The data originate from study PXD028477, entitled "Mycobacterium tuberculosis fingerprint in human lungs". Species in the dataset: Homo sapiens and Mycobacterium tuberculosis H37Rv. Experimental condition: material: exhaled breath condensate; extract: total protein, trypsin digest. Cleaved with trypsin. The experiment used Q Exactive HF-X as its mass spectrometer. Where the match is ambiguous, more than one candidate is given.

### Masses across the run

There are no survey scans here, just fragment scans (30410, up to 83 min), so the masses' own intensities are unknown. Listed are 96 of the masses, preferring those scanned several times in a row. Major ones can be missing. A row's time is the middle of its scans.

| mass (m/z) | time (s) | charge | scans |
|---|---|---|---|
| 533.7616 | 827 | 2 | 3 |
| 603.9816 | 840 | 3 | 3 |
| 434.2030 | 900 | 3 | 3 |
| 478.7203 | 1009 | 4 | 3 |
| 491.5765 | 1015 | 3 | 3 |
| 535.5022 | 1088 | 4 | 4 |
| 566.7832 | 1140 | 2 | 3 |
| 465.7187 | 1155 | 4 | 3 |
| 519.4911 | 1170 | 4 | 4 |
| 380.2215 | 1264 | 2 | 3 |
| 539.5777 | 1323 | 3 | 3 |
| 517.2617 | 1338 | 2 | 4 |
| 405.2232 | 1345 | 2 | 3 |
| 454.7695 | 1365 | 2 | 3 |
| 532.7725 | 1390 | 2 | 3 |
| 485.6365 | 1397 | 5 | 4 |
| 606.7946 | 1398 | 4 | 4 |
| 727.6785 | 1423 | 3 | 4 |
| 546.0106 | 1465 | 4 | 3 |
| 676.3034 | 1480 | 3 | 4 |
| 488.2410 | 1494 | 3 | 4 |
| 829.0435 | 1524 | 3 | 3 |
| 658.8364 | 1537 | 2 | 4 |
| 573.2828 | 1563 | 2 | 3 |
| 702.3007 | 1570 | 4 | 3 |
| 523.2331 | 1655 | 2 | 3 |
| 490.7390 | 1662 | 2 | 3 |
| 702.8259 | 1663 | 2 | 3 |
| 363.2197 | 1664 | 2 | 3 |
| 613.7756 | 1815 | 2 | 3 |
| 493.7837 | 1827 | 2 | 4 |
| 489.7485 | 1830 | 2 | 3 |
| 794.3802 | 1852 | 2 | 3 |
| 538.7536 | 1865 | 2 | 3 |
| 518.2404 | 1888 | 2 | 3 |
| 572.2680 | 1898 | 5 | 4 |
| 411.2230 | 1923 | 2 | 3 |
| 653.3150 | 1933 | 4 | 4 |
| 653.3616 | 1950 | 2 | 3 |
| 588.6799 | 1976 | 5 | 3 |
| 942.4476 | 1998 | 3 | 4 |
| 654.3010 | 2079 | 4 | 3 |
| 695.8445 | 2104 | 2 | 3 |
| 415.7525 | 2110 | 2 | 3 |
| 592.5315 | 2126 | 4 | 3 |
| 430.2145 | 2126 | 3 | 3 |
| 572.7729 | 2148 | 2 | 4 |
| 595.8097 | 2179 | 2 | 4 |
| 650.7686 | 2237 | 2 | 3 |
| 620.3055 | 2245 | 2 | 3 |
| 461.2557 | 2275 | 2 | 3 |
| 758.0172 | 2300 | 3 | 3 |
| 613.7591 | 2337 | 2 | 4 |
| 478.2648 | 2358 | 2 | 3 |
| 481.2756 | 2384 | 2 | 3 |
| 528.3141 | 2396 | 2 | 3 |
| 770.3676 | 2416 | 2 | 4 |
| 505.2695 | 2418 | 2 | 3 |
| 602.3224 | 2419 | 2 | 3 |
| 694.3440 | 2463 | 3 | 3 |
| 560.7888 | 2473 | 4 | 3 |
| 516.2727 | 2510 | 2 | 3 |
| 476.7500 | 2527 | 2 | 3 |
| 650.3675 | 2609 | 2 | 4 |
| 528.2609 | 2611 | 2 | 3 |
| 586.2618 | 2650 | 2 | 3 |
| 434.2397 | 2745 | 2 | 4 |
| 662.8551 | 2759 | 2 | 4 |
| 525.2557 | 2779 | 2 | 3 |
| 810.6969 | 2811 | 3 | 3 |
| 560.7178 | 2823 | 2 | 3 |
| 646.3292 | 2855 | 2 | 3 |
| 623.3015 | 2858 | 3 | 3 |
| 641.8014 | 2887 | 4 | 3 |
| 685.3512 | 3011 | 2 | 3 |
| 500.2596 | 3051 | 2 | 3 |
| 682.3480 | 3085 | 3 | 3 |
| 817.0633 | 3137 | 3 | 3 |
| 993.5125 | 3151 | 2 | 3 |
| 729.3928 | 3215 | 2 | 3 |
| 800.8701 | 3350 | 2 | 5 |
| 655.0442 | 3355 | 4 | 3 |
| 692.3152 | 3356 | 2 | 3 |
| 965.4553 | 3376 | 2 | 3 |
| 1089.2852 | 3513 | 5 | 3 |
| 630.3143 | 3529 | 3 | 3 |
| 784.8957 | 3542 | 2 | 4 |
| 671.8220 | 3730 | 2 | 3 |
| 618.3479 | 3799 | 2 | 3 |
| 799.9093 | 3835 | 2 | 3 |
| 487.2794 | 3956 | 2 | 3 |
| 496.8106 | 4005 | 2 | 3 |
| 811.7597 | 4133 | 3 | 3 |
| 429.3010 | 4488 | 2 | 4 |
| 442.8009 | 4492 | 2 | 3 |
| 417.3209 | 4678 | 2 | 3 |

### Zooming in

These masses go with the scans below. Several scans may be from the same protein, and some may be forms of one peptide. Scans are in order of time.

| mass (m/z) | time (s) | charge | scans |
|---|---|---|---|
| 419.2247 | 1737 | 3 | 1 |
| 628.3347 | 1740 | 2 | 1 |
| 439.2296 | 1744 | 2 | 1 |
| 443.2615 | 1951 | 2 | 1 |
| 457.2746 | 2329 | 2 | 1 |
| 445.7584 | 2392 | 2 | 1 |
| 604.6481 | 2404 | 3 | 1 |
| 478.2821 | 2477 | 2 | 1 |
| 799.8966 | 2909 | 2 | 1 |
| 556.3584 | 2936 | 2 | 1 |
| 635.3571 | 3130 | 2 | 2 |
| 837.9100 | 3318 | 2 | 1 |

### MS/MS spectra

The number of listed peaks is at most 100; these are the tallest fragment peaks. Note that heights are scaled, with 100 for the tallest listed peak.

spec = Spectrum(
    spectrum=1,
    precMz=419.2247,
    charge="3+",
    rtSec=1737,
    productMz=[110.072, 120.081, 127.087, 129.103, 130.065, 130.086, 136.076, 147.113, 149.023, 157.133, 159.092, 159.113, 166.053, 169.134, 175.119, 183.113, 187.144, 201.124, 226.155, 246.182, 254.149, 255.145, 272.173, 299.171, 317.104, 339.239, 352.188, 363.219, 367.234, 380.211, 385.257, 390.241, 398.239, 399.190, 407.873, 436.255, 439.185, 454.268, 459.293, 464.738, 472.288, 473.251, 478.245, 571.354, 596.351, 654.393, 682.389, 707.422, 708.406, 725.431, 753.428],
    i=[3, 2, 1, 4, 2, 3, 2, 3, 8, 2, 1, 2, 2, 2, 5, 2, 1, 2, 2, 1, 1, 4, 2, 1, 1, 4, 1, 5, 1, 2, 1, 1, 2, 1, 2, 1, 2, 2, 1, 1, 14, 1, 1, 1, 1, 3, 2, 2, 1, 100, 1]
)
Sequence: NPVWYHNVVK
Chance of being right: 90%
Ions assigned:
- y1-H2O, 129.103
- y1-NH3, 130.086
- imm H, 110.072
- y1, 147.113
- imm Y, 136.076
- y6^2, 380.211
- y2, 246.182
- y4, 459.293
- b6^2, 399.190
- imm W, 159.092
- y5, 596.351
- y7^2, 473.251
- y7-NH3^2, 464.738

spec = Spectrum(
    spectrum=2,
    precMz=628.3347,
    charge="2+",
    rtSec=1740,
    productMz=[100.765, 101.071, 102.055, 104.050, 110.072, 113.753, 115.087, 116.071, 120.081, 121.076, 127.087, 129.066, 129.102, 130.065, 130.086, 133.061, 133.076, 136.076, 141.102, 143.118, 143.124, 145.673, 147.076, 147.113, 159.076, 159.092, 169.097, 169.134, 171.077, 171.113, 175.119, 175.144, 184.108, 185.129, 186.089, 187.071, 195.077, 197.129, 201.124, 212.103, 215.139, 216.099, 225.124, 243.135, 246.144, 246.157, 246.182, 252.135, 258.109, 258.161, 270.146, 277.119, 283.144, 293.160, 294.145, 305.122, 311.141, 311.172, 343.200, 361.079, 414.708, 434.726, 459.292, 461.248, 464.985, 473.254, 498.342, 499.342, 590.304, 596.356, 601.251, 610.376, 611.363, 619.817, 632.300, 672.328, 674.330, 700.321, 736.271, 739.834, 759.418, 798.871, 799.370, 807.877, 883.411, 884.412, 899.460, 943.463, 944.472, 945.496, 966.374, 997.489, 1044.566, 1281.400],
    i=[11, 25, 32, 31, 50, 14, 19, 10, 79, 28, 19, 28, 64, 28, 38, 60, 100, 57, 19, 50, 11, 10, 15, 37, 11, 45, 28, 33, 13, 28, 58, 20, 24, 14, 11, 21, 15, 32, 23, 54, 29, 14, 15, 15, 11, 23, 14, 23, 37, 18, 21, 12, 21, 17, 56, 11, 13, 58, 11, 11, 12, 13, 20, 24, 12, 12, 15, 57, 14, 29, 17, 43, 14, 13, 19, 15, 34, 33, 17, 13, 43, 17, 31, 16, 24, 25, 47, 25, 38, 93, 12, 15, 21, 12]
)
The same neutral mass as scan 1, at another charge and at about the same time. Shared peaks include scan 1's y1, y2, y4, y5 and y7^2.
Sequence: NPVWYHNVVK
Chance of being right: 99%
Ions assigned:
- y7, 945.496
- y1-H2O, 129.102
- b3, 311.172
- imm Y, 136.076
- b3-NH3, 294.145
- b2, 212.103
- imm H, 110.072
- imm W, 159.092
- y6, 759.418
- y1-NH3, 130.086
- y1, 147.113
- y5, 596.356
- a2, 184.108
- y8, 1044.566
- y4, 459.292
- b3-H2O, 293.160
- internal WYHN, 601.251
- b2-NH3, 195.077
- y2, 246.182
- prec-NH3^2, 619.817
- y7^2, 473.254

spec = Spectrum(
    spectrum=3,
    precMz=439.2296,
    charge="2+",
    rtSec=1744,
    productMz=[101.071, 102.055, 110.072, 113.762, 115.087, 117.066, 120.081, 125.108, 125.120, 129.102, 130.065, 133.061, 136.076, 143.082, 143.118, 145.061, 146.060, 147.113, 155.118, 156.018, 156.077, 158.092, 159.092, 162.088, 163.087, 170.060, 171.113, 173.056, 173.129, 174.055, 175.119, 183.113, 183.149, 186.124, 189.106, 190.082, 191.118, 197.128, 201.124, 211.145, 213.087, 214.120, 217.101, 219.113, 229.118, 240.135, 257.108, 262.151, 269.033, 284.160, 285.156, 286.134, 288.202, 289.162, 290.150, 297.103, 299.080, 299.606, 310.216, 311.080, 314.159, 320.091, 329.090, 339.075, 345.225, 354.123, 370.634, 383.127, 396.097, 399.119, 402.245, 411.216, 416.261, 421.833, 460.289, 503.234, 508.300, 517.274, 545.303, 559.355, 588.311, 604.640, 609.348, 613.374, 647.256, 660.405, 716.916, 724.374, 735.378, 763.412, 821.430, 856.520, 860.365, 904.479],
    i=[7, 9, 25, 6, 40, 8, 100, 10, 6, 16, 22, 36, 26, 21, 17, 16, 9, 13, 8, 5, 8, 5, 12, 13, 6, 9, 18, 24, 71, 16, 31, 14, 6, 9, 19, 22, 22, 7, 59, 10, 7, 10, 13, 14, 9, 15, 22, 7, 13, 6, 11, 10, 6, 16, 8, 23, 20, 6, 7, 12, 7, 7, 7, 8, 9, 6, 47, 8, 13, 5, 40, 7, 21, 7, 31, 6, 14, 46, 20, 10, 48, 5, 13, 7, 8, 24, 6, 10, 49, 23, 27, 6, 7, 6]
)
Sequence: AAFADLGGR
Chance of being right: 99%
Ions assigned:
- imm F, 120.081
- y7, 735.378
- y6, 588.311
- y5, 517.274
- a2, 115.087
- y4, 402.245
- y1, 175.119
- b2, 143.082
- y3, 289.162
- b3, 290.150
- y1-NH3, 158.092
Looks chimeric with: VANVLPDTPHVR, 3+, precursor 439.91. Ions: b2 171.113, b3 285.156, y4 508.300, y5 609.348, y6 724.374, y7 821.430

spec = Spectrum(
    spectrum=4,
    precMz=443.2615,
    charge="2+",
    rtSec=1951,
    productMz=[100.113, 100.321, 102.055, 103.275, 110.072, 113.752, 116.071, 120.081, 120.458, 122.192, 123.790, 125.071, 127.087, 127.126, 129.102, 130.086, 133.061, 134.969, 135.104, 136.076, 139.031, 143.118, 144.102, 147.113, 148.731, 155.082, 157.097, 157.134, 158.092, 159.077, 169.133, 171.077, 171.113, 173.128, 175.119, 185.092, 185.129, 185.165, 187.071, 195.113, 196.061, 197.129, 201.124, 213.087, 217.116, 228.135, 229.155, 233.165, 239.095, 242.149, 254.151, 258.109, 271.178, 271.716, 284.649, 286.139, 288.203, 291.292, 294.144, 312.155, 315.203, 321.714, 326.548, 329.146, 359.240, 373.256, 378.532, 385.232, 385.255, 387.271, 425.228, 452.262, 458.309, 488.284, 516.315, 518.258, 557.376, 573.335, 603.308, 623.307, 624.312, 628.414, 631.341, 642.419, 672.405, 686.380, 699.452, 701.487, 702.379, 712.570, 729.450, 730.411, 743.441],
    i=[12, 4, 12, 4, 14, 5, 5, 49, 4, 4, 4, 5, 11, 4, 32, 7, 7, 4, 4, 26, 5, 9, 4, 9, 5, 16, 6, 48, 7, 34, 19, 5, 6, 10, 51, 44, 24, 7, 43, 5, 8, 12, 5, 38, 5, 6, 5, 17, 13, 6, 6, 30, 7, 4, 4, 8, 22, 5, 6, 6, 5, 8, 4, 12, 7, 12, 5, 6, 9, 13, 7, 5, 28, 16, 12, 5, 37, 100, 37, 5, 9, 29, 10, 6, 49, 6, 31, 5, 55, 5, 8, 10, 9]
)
Sequence: DAAAVVALR
Chance of being right: 99%
Ions assigned:
- y1, 175.119
- b2, 187.071
- y5, 557.376
- a2, 159.077
- y7, 699.452
- b3, 258.109
- y6, 628.414
- y4, 458.309
- y2, 288.203
- b4, 329.146
- y3, 359.240
- y1-NH3, 158.092
- y2-NH3, 271.178
- internal AAV, 242.149
Looks chimeric with: DPVGEVLR, 2+, precursor 442.75. Ions: b2 213.087, b3 312.155, y3 387.271, y4 516.315, y5 573.335, y6 672.405

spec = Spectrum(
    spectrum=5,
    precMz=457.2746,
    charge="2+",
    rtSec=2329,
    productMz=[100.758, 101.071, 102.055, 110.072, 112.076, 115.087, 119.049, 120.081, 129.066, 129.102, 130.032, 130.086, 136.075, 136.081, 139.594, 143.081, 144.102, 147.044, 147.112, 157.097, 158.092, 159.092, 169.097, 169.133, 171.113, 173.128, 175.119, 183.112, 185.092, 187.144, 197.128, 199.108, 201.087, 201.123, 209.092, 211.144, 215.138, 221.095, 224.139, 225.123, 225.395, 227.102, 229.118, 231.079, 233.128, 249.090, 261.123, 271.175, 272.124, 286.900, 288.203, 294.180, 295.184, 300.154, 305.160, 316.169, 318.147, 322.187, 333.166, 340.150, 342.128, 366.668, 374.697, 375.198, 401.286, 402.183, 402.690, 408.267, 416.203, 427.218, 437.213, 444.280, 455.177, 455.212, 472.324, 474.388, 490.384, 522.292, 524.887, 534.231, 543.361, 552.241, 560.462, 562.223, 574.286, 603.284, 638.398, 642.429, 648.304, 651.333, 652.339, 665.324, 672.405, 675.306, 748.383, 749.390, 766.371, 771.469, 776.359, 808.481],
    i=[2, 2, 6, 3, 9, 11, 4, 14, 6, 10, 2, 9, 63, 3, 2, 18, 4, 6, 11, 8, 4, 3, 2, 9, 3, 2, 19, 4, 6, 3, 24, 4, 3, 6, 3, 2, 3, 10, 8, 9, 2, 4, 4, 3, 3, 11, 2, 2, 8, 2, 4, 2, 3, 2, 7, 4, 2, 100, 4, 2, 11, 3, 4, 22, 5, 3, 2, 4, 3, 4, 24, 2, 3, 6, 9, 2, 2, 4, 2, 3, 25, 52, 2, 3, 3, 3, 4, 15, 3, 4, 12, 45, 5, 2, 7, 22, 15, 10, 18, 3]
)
Sequence: AAEVAALLR
Chance of being right: 90%
Ions assigned:
- y5, 543.361
- y1, 175.119
- b2, 143.081
- y6, 642.429
- a2, 115.087
- y7, 771.469
- y4, 472.324
- b3, 272.124
- imm E, 102.055
- y3, 401.286
- y2, 288.203
- y1-NH3, 158.092
- y2-NH3, 271.175

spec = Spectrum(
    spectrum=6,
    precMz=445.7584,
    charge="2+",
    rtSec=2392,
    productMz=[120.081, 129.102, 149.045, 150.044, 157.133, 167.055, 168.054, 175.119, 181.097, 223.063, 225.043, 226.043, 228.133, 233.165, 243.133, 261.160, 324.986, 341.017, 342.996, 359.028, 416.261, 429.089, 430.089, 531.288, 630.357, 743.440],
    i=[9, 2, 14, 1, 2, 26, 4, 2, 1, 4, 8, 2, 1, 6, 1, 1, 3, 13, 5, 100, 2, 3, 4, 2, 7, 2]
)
Sequence: FLVDQIR
Chance of being right: 85%
Ions assigned:
- imm F, 120.081
- y5, 630.357
- a2, 233.165
- y4, 531.288
- y6, 743.440
- y1, 175.119
- y3, 416.261
- b2, 261.160

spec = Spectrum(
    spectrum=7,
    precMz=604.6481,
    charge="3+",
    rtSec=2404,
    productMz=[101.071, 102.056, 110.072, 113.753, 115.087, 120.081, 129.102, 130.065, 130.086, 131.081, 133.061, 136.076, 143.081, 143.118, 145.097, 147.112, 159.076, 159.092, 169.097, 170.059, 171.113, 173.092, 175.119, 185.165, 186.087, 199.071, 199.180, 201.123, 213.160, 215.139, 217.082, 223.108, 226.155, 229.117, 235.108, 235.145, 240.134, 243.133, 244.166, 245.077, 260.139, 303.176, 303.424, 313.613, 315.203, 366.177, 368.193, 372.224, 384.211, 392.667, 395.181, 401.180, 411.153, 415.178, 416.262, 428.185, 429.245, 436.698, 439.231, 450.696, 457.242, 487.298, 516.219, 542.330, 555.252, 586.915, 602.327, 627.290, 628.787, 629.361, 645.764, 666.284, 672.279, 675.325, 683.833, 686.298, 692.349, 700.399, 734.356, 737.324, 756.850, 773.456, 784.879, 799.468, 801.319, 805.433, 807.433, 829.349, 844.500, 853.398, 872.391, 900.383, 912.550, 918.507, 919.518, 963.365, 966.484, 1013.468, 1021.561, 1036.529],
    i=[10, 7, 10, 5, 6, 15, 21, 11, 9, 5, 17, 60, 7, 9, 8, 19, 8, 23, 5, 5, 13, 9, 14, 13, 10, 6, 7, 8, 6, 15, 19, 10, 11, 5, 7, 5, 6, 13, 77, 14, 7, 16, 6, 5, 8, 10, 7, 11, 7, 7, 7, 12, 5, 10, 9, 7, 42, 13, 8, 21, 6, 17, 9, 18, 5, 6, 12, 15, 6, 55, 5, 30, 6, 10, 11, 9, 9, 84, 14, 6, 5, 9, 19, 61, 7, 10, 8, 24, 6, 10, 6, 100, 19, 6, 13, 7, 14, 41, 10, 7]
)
Sequence: VEHDGQYAIVASLGGAPK
Chance of being right: 99%
Ions assigned:
- b8, 900.383
- y8, 700.399
- y2, 244.166
- y9, 799.468
- imm Y, 136.076
- y7, 629.361
- y5, 429.245
- b9, 1013.468
- b6, 666.284
- b7, 829.349
- b8^2, 450.696
- y1-H2O, 129.102
- y10, 912.550
- y1, 147.112
- y6, 542.330
- b12-NH3^2, 627.290
- internal VA, 171.113
- internal IV-CO, 185.165
- y4, 372.224
- b13-NH3^2, 683.833
- y2-H2O, 226.155
- imm H, 110.072
- imm Q, 101.071
- internal GQ, 186.087
- b3, 366.177
- b7^2, 415.178
- internal VA-CO, 143.118
- b13^2, 692.349
- y1-NH3, 130.086
- y3, 315.203
- a2, 201.123
- internal AS, 159.076
- imm E, 102.056
- internal YA, 235.108
- internal IV, 213.160
- a8, 872.391
- internal AP, 169.097
- b2, 229.117
- internal AS-CO, 131.081

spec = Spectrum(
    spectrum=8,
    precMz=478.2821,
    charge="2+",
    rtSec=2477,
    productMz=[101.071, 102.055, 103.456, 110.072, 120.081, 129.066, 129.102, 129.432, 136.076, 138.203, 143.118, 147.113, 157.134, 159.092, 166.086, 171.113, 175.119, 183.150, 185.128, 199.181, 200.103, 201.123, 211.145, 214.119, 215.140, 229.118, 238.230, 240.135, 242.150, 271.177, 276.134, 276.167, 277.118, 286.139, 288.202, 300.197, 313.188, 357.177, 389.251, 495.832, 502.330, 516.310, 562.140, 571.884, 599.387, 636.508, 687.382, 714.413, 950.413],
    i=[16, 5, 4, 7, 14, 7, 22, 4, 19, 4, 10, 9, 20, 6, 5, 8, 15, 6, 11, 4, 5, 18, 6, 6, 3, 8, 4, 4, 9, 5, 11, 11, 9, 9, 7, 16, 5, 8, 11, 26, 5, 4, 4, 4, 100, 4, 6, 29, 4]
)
Sequence: AGIDPITLR
Chance of being right: 99%
Ions assigned:
- y5, 599.387
- y6, 714.413
- internal ID-CO, 201.123
- y5^2, 300.197
- a2, 101.071
- y1, 175.119
- y3, 389.251
- internal GI-CO, 143.118
- b3, 242.150
- internal GID, 286.139
- internal ID, 229.118
- internal GI, 171.113
- b4, 357.177
- b2, 129.066
- y2, 288.202
- internal PI-CO, 183.150
- internal PI, 211.145
- y4, 502.330
- y2-NH3, 271.177
- internal IT, 215.140

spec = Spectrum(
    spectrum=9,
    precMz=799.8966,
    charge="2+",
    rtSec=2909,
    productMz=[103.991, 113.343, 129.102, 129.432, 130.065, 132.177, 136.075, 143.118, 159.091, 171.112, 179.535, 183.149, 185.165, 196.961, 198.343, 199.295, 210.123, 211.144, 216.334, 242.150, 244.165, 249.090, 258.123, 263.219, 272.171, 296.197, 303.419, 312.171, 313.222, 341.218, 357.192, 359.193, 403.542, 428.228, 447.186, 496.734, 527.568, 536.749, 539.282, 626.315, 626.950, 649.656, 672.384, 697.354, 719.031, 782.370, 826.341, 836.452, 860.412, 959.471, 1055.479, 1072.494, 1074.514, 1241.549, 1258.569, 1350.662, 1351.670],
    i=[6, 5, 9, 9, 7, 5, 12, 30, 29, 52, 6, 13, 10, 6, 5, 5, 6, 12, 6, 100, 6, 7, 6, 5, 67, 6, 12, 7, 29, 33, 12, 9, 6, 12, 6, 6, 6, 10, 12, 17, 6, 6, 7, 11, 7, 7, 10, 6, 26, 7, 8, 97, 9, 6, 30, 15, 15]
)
Sequence: AVAVWPDYASYQTK
Chance of being right: 99%
Ions assigned:
- b3, 242.150
- y9, 1072.494
- b2, 171.112
- b4, 341.218
- y10, 1258.569
- a2, 143.118
- a4, 313.222
- imm W, 159.091
- y7, 860.412
- y5, 626.315
- internal AVW, 357.192
- imm Y, 136.075
- y4, 539.282
- y6, 697.354
- y9^2, 536.749
- y1-H2O, 129.102
- y3-NH3, 359.193
- y9-NH3, 1055.479
- y10-NH3, 1241.549
- internal PDYA, 447.186

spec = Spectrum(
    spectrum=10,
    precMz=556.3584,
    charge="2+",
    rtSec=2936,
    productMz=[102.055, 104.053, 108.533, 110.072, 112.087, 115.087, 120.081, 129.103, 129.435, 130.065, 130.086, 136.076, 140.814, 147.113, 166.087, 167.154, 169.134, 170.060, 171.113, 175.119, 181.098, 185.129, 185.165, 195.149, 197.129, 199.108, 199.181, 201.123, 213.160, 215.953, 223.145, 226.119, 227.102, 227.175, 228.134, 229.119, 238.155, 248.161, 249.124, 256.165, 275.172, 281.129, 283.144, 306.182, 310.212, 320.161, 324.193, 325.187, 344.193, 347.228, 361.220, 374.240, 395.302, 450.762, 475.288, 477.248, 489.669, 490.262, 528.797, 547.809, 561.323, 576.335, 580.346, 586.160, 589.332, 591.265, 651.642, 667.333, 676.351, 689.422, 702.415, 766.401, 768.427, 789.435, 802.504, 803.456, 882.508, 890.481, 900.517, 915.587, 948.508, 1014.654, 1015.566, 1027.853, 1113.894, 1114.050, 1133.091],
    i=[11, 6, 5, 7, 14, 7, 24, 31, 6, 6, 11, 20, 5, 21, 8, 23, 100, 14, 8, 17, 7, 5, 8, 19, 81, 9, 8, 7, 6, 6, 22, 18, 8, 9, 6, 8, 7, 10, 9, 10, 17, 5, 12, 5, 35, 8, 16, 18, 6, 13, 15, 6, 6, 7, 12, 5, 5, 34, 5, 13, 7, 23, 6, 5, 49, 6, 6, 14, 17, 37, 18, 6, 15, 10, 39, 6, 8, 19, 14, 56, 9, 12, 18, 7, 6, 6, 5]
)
Sequence: PVILLTTVGAK
Chance of being right: 99%
Ions assigned:
- a2, 169.134
- b2, 197.129
- y9, 915.587
- y8, 802.504
- y7, 689.422
- b3, 310.212
- y1-H2O, 129.103
- y6, 576.335
- y1, 147.113
- y3, 275.172
- y5, 475.288
- y10, 1014.654
- y1-NH3, 130.086
- y2-NH3, 201.123
- internal VGA, 228.134
- y4, 374.240

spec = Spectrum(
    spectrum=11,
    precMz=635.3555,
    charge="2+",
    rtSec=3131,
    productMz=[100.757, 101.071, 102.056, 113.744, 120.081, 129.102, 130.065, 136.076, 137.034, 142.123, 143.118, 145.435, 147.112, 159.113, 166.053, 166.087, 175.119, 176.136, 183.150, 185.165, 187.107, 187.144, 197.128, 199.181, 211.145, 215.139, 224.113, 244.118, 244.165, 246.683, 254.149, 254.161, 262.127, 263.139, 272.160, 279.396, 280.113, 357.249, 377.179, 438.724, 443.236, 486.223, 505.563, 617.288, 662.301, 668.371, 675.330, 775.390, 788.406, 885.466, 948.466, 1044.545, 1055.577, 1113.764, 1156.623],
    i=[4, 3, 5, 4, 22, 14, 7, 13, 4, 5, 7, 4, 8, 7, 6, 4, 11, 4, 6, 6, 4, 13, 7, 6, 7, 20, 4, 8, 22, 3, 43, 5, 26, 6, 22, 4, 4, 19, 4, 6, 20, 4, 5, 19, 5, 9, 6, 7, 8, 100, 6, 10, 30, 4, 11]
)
Sequence: ITGLPLEEIER
Chance of being right: 99%
Ions assigned:
- y7, 885.466
- b3-H2O, 254.149
- y9, 1055.577
- a3, 244.165
- b3, 272.160
- b2, 215.139
- y7^2, 443.236
- a2, 187.144
- y1, 175.119
- y10, 1156.623
- y6, 788.406
- b2-H2O, 197.128
- internal LP, 211.145
- internal LP-CO, 183.150
- y5, 675.330
- imm E, 102.056

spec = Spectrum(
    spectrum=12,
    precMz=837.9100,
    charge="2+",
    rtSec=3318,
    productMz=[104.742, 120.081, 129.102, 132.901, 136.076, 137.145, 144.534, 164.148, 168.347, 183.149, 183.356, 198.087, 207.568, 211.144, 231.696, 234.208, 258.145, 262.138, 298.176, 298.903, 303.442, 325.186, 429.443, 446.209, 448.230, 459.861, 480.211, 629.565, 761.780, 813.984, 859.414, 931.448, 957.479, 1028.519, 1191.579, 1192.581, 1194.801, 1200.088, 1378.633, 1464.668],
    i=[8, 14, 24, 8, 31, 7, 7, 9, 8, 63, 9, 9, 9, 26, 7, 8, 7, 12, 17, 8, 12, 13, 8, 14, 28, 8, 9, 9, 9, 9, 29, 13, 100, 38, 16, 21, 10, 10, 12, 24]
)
Sequence: PLSGEYAPSPLDWSR
Chance of being right: 90%
Ions assigned:
- y8, 957.479
- a2, 183.149
- y9, 1028.519
- imm Y, 136.076
- y3, 448.230
- b2, 211.144
- y13, 1464.668
- y10 13C, 1192.581
- b3, 298.176
- y10, 1191.579
- internal LSG, 258.145

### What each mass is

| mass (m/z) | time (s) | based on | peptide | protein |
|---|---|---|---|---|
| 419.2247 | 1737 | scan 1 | NPVWYHNVVK | Rv1558 |
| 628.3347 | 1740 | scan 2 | NPVWYHNVVK | Rv1558 |
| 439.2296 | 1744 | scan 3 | AAFADLGGR | pks7 |
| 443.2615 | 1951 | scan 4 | DAAAVVALR | pks7 |
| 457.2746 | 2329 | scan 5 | AAEVAALLR | pks7 |
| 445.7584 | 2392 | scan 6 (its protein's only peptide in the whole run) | FLVDQIR | Rv3098A (rests on one peptide) |
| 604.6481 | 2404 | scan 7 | VEHDGQYAIVASLGGAPK | Rv1558 |
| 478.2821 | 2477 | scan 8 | AGIDPITLR | pks7 |
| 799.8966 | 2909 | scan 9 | AVAVWPDYASYQTK | Rv1558 |
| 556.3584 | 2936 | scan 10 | PVILLTTVGAK | Rv1558 |
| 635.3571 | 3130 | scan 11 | ITGLPLEEIER | Rv3376 |
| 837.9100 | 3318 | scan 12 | PLSGEYAPSPLDWSR | Rv1558 |

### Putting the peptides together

- Scans 1, 2, 7, 9, 10 and 12: 5 peptides of F420H(2)-dependent quinone reductase Rv1558 (Rv1558, P9WP11). These scans cover residues 2-16, 37-47, 59-86 and 118-131 of its 148 residues.
- Scans 3, 4, 5 and 8: 4 peptides of Probable polyketide synthase Pks7 (pks7, P94996). These scans cover residues 139-147, 671-679, 890-898 and 1735-1743 of its 2126 residues.